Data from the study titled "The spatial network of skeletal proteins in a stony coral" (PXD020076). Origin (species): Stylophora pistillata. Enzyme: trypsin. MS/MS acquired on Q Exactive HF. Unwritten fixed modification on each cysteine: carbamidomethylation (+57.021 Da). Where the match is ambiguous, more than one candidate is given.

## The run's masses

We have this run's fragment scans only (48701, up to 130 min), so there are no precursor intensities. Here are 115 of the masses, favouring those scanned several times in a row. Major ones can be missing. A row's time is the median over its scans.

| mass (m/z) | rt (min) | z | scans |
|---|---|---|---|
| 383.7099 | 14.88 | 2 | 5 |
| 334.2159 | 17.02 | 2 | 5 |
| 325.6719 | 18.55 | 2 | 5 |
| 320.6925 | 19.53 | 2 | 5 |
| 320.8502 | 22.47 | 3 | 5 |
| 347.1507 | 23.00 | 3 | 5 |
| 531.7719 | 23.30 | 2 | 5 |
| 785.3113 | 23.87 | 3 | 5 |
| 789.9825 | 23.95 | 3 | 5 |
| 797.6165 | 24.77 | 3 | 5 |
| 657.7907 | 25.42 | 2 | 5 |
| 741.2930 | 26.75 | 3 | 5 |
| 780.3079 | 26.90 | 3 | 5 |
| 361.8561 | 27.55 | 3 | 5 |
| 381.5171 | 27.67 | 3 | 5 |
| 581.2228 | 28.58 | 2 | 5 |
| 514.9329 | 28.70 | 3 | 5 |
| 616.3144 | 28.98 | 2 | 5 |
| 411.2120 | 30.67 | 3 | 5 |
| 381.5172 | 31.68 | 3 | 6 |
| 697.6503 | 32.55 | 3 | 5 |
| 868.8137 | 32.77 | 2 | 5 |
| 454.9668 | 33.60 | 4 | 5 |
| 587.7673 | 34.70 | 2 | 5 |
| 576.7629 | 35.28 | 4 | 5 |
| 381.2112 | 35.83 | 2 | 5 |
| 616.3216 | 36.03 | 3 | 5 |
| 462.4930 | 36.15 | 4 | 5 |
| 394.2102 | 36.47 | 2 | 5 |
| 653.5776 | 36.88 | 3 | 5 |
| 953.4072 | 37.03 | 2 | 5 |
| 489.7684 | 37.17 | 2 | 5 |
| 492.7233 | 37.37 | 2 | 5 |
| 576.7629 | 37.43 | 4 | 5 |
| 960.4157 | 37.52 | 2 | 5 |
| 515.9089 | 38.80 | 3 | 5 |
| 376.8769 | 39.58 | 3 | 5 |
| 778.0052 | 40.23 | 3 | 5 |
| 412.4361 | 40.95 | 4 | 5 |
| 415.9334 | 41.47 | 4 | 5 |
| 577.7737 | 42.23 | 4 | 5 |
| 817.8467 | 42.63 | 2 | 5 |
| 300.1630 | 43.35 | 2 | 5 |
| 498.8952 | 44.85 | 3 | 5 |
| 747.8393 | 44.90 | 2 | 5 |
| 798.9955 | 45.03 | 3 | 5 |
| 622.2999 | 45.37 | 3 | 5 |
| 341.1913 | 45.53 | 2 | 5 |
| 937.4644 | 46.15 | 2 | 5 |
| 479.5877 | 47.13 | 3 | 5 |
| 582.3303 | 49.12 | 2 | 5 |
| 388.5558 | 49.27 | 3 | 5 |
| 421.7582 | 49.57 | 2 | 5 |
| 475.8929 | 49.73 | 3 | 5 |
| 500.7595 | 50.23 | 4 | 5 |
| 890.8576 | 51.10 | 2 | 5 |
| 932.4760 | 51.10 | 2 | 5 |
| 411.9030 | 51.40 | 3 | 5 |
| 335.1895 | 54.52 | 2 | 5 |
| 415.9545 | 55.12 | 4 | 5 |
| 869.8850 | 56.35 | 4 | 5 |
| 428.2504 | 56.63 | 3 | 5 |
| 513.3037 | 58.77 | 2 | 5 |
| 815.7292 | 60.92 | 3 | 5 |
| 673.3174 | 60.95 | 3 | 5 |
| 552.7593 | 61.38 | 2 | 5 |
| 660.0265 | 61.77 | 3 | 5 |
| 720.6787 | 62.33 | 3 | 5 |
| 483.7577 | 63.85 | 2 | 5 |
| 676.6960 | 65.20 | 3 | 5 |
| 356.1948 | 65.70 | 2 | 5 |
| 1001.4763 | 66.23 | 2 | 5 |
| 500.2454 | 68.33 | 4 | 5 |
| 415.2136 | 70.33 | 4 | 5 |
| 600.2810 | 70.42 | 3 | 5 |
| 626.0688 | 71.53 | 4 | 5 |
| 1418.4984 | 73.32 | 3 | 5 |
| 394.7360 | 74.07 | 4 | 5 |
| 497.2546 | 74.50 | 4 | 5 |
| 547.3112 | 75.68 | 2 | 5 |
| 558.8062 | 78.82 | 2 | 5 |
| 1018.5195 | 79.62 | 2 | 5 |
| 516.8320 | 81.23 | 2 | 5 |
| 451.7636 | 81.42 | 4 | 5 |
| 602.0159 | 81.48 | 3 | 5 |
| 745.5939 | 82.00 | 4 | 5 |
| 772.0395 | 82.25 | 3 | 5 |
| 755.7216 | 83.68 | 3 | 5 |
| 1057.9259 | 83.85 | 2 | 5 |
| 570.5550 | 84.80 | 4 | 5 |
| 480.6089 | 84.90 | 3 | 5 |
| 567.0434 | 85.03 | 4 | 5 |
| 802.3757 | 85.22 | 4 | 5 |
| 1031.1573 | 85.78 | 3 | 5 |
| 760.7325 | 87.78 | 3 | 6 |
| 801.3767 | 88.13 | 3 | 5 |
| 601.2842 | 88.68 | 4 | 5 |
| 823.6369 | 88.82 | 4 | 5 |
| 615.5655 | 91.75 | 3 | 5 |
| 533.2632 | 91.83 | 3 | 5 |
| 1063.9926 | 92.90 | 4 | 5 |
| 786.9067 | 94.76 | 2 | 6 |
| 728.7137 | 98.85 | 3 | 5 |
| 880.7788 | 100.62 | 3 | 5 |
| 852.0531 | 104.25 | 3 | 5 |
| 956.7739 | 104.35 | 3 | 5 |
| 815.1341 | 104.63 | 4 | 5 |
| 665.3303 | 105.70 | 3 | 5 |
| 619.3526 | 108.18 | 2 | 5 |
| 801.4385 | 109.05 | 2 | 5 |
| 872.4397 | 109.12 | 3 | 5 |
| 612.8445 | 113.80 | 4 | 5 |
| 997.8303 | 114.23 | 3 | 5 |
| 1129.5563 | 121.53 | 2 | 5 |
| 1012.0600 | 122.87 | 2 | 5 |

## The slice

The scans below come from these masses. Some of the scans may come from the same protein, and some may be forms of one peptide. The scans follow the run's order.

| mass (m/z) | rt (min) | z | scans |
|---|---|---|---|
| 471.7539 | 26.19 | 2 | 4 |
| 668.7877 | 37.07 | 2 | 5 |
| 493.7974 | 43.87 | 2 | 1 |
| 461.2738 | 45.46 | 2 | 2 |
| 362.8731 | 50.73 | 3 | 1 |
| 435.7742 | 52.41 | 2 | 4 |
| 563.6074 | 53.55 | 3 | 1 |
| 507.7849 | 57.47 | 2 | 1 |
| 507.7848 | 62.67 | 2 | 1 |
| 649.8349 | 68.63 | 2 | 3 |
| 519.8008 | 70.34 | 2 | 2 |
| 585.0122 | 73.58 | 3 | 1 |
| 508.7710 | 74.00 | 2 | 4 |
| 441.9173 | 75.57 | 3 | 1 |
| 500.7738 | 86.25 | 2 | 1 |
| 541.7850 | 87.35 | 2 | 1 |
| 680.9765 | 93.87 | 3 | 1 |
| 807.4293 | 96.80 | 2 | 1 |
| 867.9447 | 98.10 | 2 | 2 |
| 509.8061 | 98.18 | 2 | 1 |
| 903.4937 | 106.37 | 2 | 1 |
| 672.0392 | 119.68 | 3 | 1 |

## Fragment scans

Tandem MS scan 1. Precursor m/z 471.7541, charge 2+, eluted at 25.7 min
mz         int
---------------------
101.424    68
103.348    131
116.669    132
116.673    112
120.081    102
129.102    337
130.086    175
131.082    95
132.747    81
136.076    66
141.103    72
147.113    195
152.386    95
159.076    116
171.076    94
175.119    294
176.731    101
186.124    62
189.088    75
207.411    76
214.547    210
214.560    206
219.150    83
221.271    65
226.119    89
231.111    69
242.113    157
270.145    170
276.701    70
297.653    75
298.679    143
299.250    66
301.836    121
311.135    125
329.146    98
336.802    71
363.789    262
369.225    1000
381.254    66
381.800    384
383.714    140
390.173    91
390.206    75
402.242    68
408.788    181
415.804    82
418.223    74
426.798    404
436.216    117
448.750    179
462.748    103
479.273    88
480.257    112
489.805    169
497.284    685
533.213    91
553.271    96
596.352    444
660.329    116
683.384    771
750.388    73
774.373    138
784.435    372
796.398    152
Peptide matches: no confident match

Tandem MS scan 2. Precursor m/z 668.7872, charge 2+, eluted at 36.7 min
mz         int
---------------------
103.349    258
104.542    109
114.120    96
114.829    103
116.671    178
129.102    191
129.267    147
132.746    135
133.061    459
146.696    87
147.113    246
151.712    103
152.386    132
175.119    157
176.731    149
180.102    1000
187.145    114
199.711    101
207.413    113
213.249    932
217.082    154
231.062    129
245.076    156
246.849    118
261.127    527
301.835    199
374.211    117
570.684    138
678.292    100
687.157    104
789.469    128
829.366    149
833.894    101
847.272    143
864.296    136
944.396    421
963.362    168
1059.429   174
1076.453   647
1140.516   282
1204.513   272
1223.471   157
Peptide matches: no reliable match

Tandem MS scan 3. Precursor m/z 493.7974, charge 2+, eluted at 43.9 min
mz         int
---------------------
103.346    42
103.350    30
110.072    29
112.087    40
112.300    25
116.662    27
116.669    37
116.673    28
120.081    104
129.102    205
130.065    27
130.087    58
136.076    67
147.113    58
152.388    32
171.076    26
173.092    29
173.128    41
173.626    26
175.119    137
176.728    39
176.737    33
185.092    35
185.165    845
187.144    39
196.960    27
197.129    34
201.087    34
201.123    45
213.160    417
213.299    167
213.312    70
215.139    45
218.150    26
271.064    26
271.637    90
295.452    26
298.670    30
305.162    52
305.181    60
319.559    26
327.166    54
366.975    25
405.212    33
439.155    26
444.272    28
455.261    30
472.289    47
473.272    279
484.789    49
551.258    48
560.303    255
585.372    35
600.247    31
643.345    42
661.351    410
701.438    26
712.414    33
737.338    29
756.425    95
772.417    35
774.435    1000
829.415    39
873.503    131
Peptide matches:
* IVLTSPAGTK (very high, 99%)
Protein: PC3-like endoprotease variant B (AWC38_SpisGene18520, A0A2B4RLD7)
Explained peaks: y1 = 147.113, y3 = 305.181, y5 = 473.272, y6 = 560.303, y7 = 661.351, y8 = 774.435, y9 = 873.503, b2 = 213.160, y1-H2O = 129.102, y1-NH3 = 130.087, y5-H2O = 455.261, y7-H2O = 643.345, y8-H2O = 756.425, a2 = 185.165, precursor-H2O++ = 484.789, int. SP = 185.092, int. LT-CO = 187.144, int. LT-H2O = 197.129, int. LT = 215.139, int. PAGT = 327.166

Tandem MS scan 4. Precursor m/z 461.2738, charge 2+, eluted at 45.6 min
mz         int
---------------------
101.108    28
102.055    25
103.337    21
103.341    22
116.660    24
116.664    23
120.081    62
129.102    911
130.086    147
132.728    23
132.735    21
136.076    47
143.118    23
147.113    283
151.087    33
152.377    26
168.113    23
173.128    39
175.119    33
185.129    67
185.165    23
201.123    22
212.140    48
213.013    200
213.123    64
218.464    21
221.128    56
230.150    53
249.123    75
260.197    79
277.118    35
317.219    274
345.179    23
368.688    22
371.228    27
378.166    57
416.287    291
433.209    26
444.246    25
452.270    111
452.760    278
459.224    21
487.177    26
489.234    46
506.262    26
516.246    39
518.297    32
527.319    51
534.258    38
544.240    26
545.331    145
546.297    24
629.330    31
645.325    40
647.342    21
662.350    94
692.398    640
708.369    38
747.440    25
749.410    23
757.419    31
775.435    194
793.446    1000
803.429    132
Peptide matches:
* KTFEVGLK (very high, 99%)
Protein: Hemicentin-1 (HMCN1, A0A2B4S520)
Explained peaks: y1 = 147.113, y2 = 260.197, y3 = 317.219, y4 = 416.287, y5 = 545.331, y6 = 692.398, y7 = 793.446, b2 = 230.150, b4 = 506.262, b6 = 662.350, b7 = 775.435, y1-H2O = 129.102, y1-NH3 = 130.086, y5-H2O = 527.319, b2-H2O = 212.140, b2-NH3 = 213.123, b4-NH3 = 489.234, b6-NH3 = 645.325, b7-H2O = 757.419, a1 = 101.108, a7 = 747.440, precursor-H2O++ = 452.270, precursor-NH3++ = 452.760, int. TF-CO = 221.128, int. TF = 249.123, int. FE = 277.118, int. TFE = 378.166, int. FEVG = 433.209, E immonium = 102.055, F immonium = 120.081

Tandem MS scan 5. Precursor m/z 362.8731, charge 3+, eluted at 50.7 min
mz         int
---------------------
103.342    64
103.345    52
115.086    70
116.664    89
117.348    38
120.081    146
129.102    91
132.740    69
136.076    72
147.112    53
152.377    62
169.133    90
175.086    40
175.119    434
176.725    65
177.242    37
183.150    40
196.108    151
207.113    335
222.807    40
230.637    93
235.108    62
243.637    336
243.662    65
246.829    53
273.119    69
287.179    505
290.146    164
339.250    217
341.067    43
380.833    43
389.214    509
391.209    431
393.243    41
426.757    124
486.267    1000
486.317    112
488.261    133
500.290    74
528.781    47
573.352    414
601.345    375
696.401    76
Peptide matches:
* SFRPLPVDR (very high, 99%)
Protein: Hemicentin-2 (HMCN2, A0A2B4RIW5)
Explained peaks: y1 = 175.119, y2 = 290.146, y3 = 389.214, y4 = 486.267, y4++ = 243.637, y6 = 696.401, y7++ = 426.757, y8++ = 500.290, b2 = 235.108, b3 = 391.209, b3++ = 196.108, b4 = 488.261, b5 = 601.345, y2-NH3 = 273.119, a2 = 207.113, a5 = 573.352, F immonium = 120.081

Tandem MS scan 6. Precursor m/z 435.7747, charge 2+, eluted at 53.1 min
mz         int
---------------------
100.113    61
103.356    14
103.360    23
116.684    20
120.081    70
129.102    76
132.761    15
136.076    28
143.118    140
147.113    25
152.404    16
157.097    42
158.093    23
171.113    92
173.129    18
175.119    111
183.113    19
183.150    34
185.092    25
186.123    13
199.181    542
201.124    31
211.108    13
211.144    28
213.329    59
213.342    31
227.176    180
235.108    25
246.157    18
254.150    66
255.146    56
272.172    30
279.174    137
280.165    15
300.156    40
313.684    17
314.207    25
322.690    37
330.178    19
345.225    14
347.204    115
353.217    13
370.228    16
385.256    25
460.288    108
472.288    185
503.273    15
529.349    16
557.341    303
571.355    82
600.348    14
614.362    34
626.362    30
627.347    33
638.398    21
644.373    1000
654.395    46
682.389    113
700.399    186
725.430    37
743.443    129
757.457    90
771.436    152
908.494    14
Peptide matches:
* LISPITAR (very high, 99%)
Protein: Neuropilin-2 (Nrp2, A0A2B4SX43)
Explained peaks: y1 = 175.119, y2 = 246.157, y3 = 347.204, y4 = 460.288, y5 = 557.341, y5++ = 279.174, y6 = 644.373, y6++ = 322.690, y7 = 757.457, b2 = 227.176, b3 = 314.207, y1-NH3 = 158.093, y3-NH3 = 330.178, y6-H2O = 626.362, y6-NH3 = 627.347, y6-H2O++ = 313.684, y7-H2O++ = 370.228, a2 = 199.181, int. SP-CO = 157.097, int. IS-CO = 173.129, int. IS-H2O = 183.113, int. PI-CO = 183.150, int. SP = 185.092, int. IS = 201.124, int. PI = 211.144

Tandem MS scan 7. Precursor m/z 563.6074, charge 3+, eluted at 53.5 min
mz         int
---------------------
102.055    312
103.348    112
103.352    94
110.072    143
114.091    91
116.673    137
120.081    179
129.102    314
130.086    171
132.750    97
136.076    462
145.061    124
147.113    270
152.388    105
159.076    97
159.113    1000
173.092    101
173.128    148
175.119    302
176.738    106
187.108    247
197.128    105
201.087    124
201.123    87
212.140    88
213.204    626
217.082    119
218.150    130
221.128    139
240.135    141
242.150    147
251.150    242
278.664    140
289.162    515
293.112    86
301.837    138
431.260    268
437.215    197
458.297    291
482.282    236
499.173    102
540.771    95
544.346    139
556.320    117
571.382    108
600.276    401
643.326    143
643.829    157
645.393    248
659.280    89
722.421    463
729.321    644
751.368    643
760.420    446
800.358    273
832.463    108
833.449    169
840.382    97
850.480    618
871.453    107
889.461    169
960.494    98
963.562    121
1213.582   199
Peptide matches:
* HLGEYEAEDTINVAK (very high, 99%)
Protein: Dipeptidyl peptidase 4 (DPP4, A0A2B4S1H3)
Explained peaks: y1 = 147.113, y2 = 218.150, y3++ = 159.113, y4 = 431.260, y5 = 544.346, y6 = 645.393, y7 = 760.420, y8 = 889.461, y9 = 960.494, b2 = 251.150, b4 = 437.215, b5 = 600.276, b6 = 729.321, b7 = 800.358, y1-H2O = 129.102, y1-NH3 = 130.086, y2-NH3 = 201.123, y8-H2O = 871.453, E immonium = 102.055, H immonium = 110.072, Y immonium = 136.076

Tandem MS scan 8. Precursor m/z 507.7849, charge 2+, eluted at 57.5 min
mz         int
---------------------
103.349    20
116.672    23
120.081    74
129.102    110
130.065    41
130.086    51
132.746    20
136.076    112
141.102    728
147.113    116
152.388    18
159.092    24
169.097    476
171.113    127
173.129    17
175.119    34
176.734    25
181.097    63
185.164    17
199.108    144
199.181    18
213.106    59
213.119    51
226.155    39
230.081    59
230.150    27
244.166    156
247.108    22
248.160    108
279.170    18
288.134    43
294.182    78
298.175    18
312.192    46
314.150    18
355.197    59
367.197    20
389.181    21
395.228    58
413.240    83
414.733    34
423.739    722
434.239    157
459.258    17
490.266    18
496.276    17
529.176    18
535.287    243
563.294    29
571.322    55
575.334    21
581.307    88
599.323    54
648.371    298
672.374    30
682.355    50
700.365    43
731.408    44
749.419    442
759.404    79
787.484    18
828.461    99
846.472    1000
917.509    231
Peptide matches:
* PAPTITWTK (very high, 99%)
Protein: a variant or close relative of Hemicentin-1 (HMCN1, A0A2B4S520)
Explained peaks: y1 = 147.113, y2 = 248.160, y3 = 434.239, y4 = 535.287, y5 = 648.371, y6 = 749.419, y7 = 846.472, y7++ = 423.739, y8 = 917.509, y8++ = 459.258, b2 = 169.097, b4 = 367.197, y1-H2O = 129.102, y1-NH3 = 130.086, y2-H2O = 230.150, y6-H2O = 731.408, y7-H2O = 828.461, y7-H2O++ = 414.733, a2 = 141.102, int. PT-CO = 171.113, int. PT-H2O = 181.097, int. PT = 199.108, int. TW = 288.134, int. PTI-H2O = 294.182, int. PTI = 312.192, int. TWT = 389.181, int. PTIT = 413.240, int. PTITWT = 700.365, W immonium = 159.092

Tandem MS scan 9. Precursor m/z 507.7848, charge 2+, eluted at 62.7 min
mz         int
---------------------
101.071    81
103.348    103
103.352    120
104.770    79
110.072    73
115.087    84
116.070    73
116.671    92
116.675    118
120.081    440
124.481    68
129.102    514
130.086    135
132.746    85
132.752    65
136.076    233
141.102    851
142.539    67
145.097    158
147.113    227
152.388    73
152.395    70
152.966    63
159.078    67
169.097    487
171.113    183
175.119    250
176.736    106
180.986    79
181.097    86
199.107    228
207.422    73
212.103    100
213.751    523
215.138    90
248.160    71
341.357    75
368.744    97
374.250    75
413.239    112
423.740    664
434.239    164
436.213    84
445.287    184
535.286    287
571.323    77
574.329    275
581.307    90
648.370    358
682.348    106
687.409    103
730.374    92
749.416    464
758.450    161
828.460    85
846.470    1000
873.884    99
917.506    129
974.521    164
The same precursor as scan 8, but 5 min later. The peaks in common include that scan's y2, y3, y4, y5, y6, y7, y7++ and y8.
Peptide matches:
* PAPTITWTK (very high, 99%)
Protein: a variant or close relative of Hemicentin-1 (HMCN1, A0A2B4S520)
Explained peaks: y1 = 147.113, y2 = 248.160, y3 = 434.239, y4 = 535.286, y5 = 648.370, y6 = 749.416, y7 = 846.470, y7++ = 423.740, y8 = 917.506, b2 = 169.097, y1-H2O = 129.102, y1-NH3 = 130.086, y7-H2O = 828.460, a2 = 141.102, int. PT-CO = 171.113, int. PT-H2O = 181.097, int. PT = 199.107, int. TI = 215.138, int. PTIT = 413.239

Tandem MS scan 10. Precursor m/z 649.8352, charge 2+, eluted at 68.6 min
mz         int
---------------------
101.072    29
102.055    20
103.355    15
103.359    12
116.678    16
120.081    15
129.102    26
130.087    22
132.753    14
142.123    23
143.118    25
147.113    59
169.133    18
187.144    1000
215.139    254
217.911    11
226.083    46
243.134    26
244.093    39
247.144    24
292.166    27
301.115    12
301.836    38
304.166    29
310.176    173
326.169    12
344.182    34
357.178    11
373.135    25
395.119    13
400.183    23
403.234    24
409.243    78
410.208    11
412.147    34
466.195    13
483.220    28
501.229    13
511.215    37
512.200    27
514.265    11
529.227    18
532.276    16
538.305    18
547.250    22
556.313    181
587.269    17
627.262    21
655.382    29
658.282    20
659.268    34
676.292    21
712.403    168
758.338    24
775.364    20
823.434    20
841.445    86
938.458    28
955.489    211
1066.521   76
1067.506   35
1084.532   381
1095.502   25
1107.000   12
Peptide matches:
* TLENEGVFVYK (very high, 99%)
Protein: Hemicentin-1 (HMCN1, A0A2B4S520)
Explained peaks: y1 = 147.113, y2 = 310.176, y3 = 409.243, y4 = 556.313, y5 = 655.382, y6 = 712.403, y7 = 841.445, y8 = 955.489, y9 = 1084.532, b2 = 215.139, b3 = 344.182, b5 = 587.269, y1-H2O = 129.102, y1-NH3 = 130.087, y2-H2O = 292.166, y4-H2O = 538.305, y7-H2O = 823.434, y8-NH3 = 938.458, y9-H2O = 1066.521, y9-NH3 = 1067.506, b3-H2O = 326.169, b6-NH3 = 627.262, a2 = 187.144, int. EN-H2O = 226.083, int. LE = 243.134, int. EN = 244.093, int. VF = 247.144, int. NEG = 301.115, int. GVF = 304.166, int. LEN = 357.178, int. ENE = 373.135, int. NEGV = 400.183, int. GVFV = 403.234, int. FVY = 410.208, E immonium = 102.055, F immonium = 120.081

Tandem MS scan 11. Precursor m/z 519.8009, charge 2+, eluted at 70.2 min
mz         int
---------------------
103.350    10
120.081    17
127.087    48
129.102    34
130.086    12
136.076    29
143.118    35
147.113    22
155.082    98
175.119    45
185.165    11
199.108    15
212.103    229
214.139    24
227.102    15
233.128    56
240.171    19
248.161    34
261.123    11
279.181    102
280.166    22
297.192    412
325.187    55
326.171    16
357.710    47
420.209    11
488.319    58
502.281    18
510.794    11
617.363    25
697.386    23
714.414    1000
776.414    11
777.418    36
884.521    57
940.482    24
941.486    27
Peptide matches:
* GPGIPEVTLR (very high, 99%)
Protein: Dipeptidyl peptidase 4 (DPP4, A0A2B4S1H3)
Explained peaks: y1 = 175.119, y4 = 488.319, y5 = 617.363, y6 = 714.414, y6++ = 357.710, y8 = 884.521, b2 = 155.082, b3 = 212.103, b4 = 325.187, y6-NH3 = 697.386, a2 = 127.087, a4 = 297.192, precursor-H2O++ = 510.794, int. PE-CO = 199.108, int. PE = 227.102, int. PEV = 326.171

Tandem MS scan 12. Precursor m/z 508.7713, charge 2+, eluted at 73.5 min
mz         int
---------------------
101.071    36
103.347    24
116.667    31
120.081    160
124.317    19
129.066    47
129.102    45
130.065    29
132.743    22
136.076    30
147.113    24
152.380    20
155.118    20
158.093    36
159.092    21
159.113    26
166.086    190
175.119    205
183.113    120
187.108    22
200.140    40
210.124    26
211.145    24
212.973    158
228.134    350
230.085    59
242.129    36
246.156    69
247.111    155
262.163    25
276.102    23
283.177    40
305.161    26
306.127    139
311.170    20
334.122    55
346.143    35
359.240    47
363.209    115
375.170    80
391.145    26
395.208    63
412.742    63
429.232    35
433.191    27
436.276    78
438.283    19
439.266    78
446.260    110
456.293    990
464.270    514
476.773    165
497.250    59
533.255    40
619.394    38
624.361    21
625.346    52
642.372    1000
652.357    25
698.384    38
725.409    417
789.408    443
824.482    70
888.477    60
Peptide matches:
* GAVM[Oxidation]WPLAR (very high, 99%)
Protein: Collagenase 3 (MMP13, A0A2B4SM34)
Explained peaks: y1 = 175.119, y2 = 246.156, y3 = 359.240, y4 = 456.293, y5 = 642.372, y6 = 789.408, y6++ = 395.208, y7 = 888.477, b2 = 129.066, b3 = 228.134, b4 = 375.170, y1-NH3 = 158.093, y4-H2O = 438.283, y4-NH3 = 439.266, y5-NH3 = 625.346, y6-CH4SO = 725.409, y6-CH4SO++ = 363.209, y7-CH4SO = 824.482, b3-H2O = 210.124, b4-CH4SO = 311.170, b5-CH4SO = 497.250, a2 = 101.071, a3 = 200.140, precursor-CH4SO++ = 476.773, int. PL = 211.145, int. VM[Oxidation] = 247.111, int. M[Oxidation]W-CO = 306.127, int. M[Oxidation]W = 334.122, int. VM[Oxidation]W = 433.191, W immonium = 159.092

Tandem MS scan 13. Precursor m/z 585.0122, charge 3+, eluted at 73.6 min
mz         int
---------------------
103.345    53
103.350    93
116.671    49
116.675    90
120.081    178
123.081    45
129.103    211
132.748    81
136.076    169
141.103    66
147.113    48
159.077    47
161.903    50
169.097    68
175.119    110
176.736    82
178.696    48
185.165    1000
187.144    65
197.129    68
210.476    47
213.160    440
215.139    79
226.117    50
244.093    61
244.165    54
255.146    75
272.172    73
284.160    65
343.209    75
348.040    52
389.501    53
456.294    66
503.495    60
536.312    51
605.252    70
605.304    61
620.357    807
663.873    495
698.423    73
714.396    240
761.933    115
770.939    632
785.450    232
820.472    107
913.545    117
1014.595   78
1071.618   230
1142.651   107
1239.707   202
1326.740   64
Compared with scan 3, this peptide measures about 766.43 Da heavier. The peaks in common include scan 3's b2. Moved by the same mass: scan 3's y1 to 913.545 (y8 here), y3 to 1071.618 (y10 here), y5 to 1239.707 (y12 here), y6 to 1326.740 (y13 here).
Peptide matches:
* IVLTSPAGTKSELLAPR (very high, 99%)
Protein: PC3-like endoprotease variant B (AWC38_SpisGene18520, A0A2B4RLD7)
Explained peaks: y1 = 175.119, y2 = 272.172, y3 = 343.209, y4 = 456.294, y6 = 698.423, y7 = 785.450, y8 = 913.545, y9 = 1014.595, y10 = 1071.618, y10++ = 536.312, y11 = 1142.651, y12 = 1239.707, y12++ = 620.357, y13 = 1326.740, y13++ = 663.873, y14++ = 714.396, y15++ = 770.939, y16++ = 820.472, b2 = 213.160, y2-NH3 = 255.146, y15-H2O++ = 761.933, a2 = 185.165, int. PA-CO = 141.103, int. GT = 159.077, int. PA = 169.097, int. LT-CO = 187.144, int. LT-H2O = 197.129, int. LT = 215.139, int. PAG = 226.117

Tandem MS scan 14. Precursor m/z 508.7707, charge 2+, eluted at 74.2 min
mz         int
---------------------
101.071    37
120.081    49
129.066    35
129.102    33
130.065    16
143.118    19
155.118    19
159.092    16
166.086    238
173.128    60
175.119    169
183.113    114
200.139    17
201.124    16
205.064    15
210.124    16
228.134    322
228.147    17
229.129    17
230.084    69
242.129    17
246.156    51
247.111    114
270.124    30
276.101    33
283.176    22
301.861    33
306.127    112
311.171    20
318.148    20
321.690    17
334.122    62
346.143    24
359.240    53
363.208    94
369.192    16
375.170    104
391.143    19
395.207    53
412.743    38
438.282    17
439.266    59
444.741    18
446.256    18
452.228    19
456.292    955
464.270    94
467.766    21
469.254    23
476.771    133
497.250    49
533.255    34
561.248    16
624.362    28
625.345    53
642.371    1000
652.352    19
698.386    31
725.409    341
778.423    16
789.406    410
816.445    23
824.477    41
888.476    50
Same precursor as scan 12. The peaks in common include that scan's y1, y2, y3, y4, y5, y6, y6++ and y7.
Peptide matches:
* GAVM[Oxidation]WPLAR (very high, 99%)
Protein: Collagenase 3 (MMP13, A0A2B4SM34)
Explained peaks: y1 = 175.119, y2 = 246.156, y3 = 359.240, y4 = 456.292, y5 = 642.371, y5++ = 321.690, y6 = 789.406, y6++ = 395.207, y7 = 888.476, y7++ = 444.741, b2 = 129.066, b3 = 228.134, b4 = 375.170, b5 = 561.248, y2-H2O = 228.147, y2-NH3 = 229.129, y4-H2O = 438.282, y4-NH3 = 439.266, y5-NH3 = 625.345, y6-CH4SO = 725.409, y6-CH4SO++ = 363.208, y7-CH4SO = 824.477, y7-CH4SO++ = 412.743, b3-H2O = 210.124, b4-CH4SO = 311.171, b5-CH4SO = 497.250, b8-CH4SO = 778.423, a2 = 101.071, a3 = 200.139, a5 = 533.255, precursor-CH4SO++ = 476.771, int. VM[Oxidation] = 247.111, int. M[Oxidation]W-CO = 306.127, int. AVM[Oxidation] = 318.148, int. M[Oxidation]W = 334.122, W immonium = 159.092

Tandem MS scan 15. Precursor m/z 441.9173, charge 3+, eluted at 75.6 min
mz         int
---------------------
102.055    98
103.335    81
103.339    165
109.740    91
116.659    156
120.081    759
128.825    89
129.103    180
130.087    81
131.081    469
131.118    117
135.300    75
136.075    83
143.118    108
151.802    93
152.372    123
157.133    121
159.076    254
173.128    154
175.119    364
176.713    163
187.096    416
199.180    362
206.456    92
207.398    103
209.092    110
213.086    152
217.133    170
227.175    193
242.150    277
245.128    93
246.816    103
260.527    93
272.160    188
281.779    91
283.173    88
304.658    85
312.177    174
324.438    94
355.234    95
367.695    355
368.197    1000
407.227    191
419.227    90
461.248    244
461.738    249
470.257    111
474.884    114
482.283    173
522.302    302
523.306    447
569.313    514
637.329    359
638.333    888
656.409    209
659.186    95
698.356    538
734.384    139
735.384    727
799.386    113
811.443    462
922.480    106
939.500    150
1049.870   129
Peptide matches:
* SALLQLESAVHR (very high, 99%)
Protein: CUB and zona pellucida-like domain-containing protein 1 (CUZD1, A0A2B4SIR7)
Explained peaks: y1 = 175.119, y2 = 312.177, y4 = 482.283, y5 = 569.313, y6 = 698.356, y7 = 811.443, y8 = 939.500, y8++ = 470.257, b2 = 159.076, b3 = 272.160, y8-NH3 = 922.480, y8-H2O++ = 461.248, y8-NH3++ = 461.738, a2 = 131.081, int. LLQ = 355.234, E immonium = 102.055

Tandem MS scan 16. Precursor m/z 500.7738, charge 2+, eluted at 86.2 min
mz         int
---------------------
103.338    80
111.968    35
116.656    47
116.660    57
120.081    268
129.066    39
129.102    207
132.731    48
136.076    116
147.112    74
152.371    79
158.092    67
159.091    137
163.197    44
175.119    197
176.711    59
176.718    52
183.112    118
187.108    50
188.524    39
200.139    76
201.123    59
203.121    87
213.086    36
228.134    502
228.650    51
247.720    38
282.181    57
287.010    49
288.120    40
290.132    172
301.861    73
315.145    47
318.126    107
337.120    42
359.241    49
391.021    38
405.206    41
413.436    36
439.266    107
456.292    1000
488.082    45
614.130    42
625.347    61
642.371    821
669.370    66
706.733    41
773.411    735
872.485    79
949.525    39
Relative to scan 14, the neutral mass is about 15.99 Da lighter. The peaks in common include scan 14's b2, b3, y1, y3, y4 and y5. Moved by the same mass: that scan's y6 to 773.411, y7 to 872.485.
Peptide matches:
* GAVMWPLAR (very high, 99%)
Protein: Collagenase 3 (MMP13, A0A2B4SM34)
Explained peaks: y1 = 175.119, y3 = 359.241, y4 = 456.292, y4++ = 228.650, y5 = 642.371, y6 = 773.411, y7 = 872.485, b2 = 129.066, b3 = 228.134, y1-NH3 = 158.092, y4-NH3 = 439.266, y5-NH3 = 625.347, a3 = 200.139, int. PLA = 282.181, int. MW-CO = 290.132, int. MW = 318.126, W immonium = 159.091

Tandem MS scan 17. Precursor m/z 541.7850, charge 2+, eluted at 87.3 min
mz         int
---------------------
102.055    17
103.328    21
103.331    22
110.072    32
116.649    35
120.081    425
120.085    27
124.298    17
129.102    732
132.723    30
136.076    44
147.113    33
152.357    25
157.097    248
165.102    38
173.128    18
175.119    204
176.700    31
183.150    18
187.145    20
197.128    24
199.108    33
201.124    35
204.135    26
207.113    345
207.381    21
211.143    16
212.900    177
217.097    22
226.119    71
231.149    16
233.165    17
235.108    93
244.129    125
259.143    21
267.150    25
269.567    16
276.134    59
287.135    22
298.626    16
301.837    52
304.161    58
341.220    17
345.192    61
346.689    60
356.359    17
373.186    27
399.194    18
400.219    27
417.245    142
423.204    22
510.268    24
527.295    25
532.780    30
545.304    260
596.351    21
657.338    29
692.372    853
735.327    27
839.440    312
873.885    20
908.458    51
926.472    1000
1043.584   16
Peptide matches:
* GVSFFQLER (very high, 99%)
Protein: Peroxidasin-like (PXDN, A0A2B4RST0)
Explained peaks: y1 = 175.119, y2 = 304.161, y3 = 417.245, y4 = 545.304, y5 = 692.372, y5++ = 346.689, y6 = 839.440, y7 = 926.472, b2 = 157.097, b3 = 244.129, b8 = 908.458, y2-NH3 = 287.135, y3-NH3 = 400.219, y4-H2O = 527.295, b3-H2O = 226.119, b4-H2O = 373.186, a2 = 129.102, precursor-H2O++ = 532.780, int. SF-CO = 207.113, int. SF-H2O = 217.097, int. SF = 235.108, int. FQ = 276.134, int. FFQ = 423.204, E immonium = 102.055, F immonium = 120.081

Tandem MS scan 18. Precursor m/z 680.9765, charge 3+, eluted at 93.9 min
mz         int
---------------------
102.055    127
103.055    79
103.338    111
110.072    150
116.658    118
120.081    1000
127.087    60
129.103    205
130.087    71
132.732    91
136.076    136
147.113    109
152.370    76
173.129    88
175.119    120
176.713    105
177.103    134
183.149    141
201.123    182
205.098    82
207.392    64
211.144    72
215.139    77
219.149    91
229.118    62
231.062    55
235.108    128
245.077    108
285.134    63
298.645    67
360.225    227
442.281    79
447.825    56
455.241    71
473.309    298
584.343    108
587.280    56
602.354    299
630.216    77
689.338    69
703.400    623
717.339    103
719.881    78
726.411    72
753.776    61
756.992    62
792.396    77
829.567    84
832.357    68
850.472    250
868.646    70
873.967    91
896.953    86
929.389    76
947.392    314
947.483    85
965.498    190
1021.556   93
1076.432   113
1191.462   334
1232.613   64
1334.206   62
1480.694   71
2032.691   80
Peptide matches:
* GFIHFDDDEDFTELGGVK (very high, 99%)
Protein: Collagenase 3 (MMP13, A0A2B4SM34)
Explained peaks: y1 = 147.113, y4 = 360.225, y5 = 473.309, y6 = 602.354, y7 = 703.400, y8 = 850.472, y9 = 965.498, b2 = 205.098, b4 = 455.241, b6 = 717.339, b7 = 832.357, b8 = 947.392, b9 = 1076.432, b10 = 1191.462, y1-H2O = 129.103, y1-NH3 = 130.087, y6-H2O = 584.343, y9-H2O = 947.483, b8-H2O = 929.389, a2 = 177.103, a6 = 689.338, int. DD = 231.062, int. DE = 245.077, int. HF = 285.134, E immonium = 102.055, H immonium = 110.072, F immonium = 120.081

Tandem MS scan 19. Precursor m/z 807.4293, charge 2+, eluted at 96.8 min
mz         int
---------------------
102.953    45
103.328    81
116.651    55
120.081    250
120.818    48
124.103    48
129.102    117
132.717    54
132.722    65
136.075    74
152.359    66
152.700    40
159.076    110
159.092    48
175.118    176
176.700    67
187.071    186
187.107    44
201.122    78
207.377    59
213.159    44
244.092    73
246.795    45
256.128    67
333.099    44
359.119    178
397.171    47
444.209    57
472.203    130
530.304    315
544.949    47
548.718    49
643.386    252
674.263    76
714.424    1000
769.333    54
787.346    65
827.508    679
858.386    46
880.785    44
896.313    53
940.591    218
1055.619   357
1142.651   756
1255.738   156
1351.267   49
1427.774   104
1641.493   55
Peptide matches:
* GEGDLSDLIAINIQR (very high, 99%)
Protein: Peroxidasin-like (PXDN, A0A2B4RST0)
Explained peaks: y1 = 175.118, y4 = 530.304, y5 = 643.386, y6 = 714.424, y7 = 827.508, y8 = 940.591, y9 = 1055.619, y10 = 1142.651, y11 = 1255.738, y13 = 1427.774, b2 = 187.071, b3 = 244.092, b4 = 359.119, b5 = 472.203, b7 = 674.263, b8 = 787.346, b8-H2O = 769.333, a2 = 159.076, a5 = 444.209, int. LS = 201.122

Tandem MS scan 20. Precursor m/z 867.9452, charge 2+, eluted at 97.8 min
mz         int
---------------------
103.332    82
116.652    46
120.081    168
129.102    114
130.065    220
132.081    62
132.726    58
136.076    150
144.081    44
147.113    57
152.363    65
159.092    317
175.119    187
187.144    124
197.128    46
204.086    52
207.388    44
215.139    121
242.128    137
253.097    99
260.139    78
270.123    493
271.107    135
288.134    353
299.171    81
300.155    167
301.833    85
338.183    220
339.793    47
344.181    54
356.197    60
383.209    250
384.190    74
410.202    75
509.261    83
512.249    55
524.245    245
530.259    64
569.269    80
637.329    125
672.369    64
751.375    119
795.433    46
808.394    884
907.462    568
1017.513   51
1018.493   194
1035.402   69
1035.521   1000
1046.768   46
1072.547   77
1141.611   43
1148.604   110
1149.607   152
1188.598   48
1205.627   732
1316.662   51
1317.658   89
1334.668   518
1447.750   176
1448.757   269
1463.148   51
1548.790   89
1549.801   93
Peptide matches:
* WTIEGIQVGNLGEYR (very high, 99%)
Protein: Hemicentin-1 (HMCN1, A0A2B4S520)
Explained peaks: y1 = 175.119, y2 = 338.183, y4 = 524.245, y5 = 637.329, y6 = 751.375, y7 = 808.394, y8 = 907.462, y9 = 1035.521, y10 = 1148.604, y11 = 1205.627, y12 = 1334.668, y13 = 1447.750, y14 = 1548.790, b2 = 288.134, b4 = 530.259, y9-H2O = 1017.513, y9-NH3 = 1018.493, y9-H2O++ = 509.261, y11-NH3 = 1188.598, y12-H2O = 1316.662, b2-H2O = 270.123, b3-H2O = 383.209, b4-H2O = 512.249, b5-H2O = 569.269, a2 = 260.139, int. TI-CO = 187.144, int. TI-H2O = 197.128, int. TI = 215.139, int. GIQ = 299.171, int. IEG = 300.155, int. TIE = 344.181, Y immonium = 136.076, W immonium = 159.092, y10 13C = 1149.607, y13 13C = 1448.757, y14 13C = 1549.801

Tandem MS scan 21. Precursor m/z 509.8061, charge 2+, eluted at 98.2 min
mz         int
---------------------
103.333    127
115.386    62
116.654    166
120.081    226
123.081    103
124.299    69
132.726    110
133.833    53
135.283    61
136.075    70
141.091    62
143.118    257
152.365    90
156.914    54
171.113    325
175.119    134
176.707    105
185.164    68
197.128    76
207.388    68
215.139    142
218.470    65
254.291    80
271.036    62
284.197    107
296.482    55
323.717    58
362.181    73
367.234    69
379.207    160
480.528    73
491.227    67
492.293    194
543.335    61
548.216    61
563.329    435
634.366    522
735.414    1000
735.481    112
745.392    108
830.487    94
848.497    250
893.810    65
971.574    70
Peptide matches:
* GLLTAALFGR (very high, 99%)
Protein: Pantetheinase (Vnn1, A0A2B4RW47)
Explained peaks: y1 = 175.119, y3 = 379.207, y4 = 492.293, y5 = 563.329, y6 = 634.366, y7 = 735.414, y8 = 848.497, b2 = 171.113, b3 = 284.197, y3-NH3 = 362.181, y8-H2O = 830.487, b4-H2O = 367.234, a2 = 143.118, int. LT-H2O = 197.128, int. LT = 215.139, F immonium = 120.081

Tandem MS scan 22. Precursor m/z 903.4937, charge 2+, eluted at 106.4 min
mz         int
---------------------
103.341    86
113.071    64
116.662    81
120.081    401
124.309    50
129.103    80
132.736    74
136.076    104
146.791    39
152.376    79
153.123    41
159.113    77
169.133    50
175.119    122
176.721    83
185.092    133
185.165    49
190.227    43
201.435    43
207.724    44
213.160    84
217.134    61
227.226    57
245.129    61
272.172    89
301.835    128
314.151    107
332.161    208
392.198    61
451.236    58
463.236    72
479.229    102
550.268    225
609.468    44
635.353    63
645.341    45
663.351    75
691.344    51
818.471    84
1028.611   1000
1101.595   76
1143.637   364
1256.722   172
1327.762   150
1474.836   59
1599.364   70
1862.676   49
Peptide matches:
* SPFFAIDPISGVVTVTR (very high, 99%)
Protein: Protocadherin Fat 1 (FAT1, A0A2B4S4Q3)
Explained peaks: y1 = 175.119, y8 = 818.471, y10 = 1028.611, y11 = 1143.637, y12 = 1256.722, y13 = 1327.762, y14 = 1474.836, b2 = 185.092, b3 = 332.161, b4 = 479.229, b5 = 550.268, b6 = 663.351, b3-H2O = 314.151, b6-H2O = 645.341, a4 = 451.236, a6 = 635.353, int. PF-CO = 217.134, int. PF = 245.129, int. PFF = 392.198, int. PFFA = 463.236, int. PFFAID = 691.344, F immonium = 120.081

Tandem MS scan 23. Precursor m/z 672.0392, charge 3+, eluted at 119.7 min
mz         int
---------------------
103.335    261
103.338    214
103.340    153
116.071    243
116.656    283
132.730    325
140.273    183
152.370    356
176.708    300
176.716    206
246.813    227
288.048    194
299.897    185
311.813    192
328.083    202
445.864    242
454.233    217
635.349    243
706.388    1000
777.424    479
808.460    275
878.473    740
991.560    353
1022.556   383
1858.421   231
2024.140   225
Peptide matches: none found

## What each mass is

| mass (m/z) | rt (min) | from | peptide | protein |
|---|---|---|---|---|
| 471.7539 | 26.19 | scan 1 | not assigned | - |
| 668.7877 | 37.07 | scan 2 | not assigned | - |
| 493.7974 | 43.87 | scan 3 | IVLTSPAGTK | PC3-like endoprotease variant B (A0A2B4RLD7) |
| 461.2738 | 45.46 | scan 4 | KTFEVGLK | HMCN1 |
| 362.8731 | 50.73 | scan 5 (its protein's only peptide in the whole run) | SFRPLPVDR | HMCN2 (rests on one peptide) |
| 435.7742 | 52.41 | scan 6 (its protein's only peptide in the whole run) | LISPITAR | Nrp2 (rests on one peptide) |
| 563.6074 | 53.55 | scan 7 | HLGEYEAEDTINVAK | DPP4 |
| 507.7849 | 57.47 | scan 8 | PAPTITWTK | a variant or close relative of HMCN1 |
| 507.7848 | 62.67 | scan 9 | PAPTITWTK | a variant or close relative of HMCN1 |
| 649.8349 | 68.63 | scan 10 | TLENEGVFVYK | HMCN1 |
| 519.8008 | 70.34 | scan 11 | GPGIPEVTLR | DPP4 |
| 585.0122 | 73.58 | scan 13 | IVLTSPAGTKSELLAPR | PC3-like endoprotease variant B (A0A2B4RLD7) |
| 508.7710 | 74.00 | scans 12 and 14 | GAVM[Oxidation]WPLAR | MMP13 |
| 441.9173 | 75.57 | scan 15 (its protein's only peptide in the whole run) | SALLQLESAVHR | CUZD1 (rests on one peptide) |
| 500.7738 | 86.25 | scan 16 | GAVMWPLAR | MMP13 |
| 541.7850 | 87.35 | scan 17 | GVSFFQLER | PXDN |
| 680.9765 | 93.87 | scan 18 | GFIHFDDDEDFTELGGVK | MMP13 |
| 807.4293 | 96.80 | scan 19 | GEGDLSDLIAINIQR | PXDN |
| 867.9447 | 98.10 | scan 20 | WTIEGIQVGNLGEYR | HMCN1 |
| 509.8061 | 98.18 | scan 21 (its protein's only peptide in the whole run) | GLLTAALFGR | Vnn1 (rests on one peptide) |
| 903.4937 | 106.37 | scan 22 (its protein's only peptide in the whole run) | SPFFAIDPISGVVTVTR | FAT1 (rests on one peptide) |
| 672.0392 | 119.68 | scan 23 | not assigned | - |

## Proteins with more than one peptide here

- Scans 3 and 13: 2 peptides of PC3-like endoprotease variant B (AWC38_SpisGene18520, A0A2B4RLD7). These scans cover residues 516-532 of its 756 residues.
- Scans 4, 8, 9, 10 and 20: 4 peptides of Hemicentin-1 (HMCN1, A0A2B4S520) or of its close relatives.
- Scans 7 and 11: 2 peptides of Dipeptidyl peptidase 4 (DPP4, A0A2B4S1H3). These scans cover residues 430-439 and 553-567 of its 720 residues.
- Scans 12, 14, 16 and 18: 2 peptides of Collagenase 3 (MMP13, A0A2B4SM34). These scans cover residues 200-217 and 250-258 of its 291 residues.
- Scans 17 and 19: 2 peptides of Peroxidasin-like (PXDN, A0A2B4RST0). These scans cover residues 493-501 and 769-783 of its 979 residues.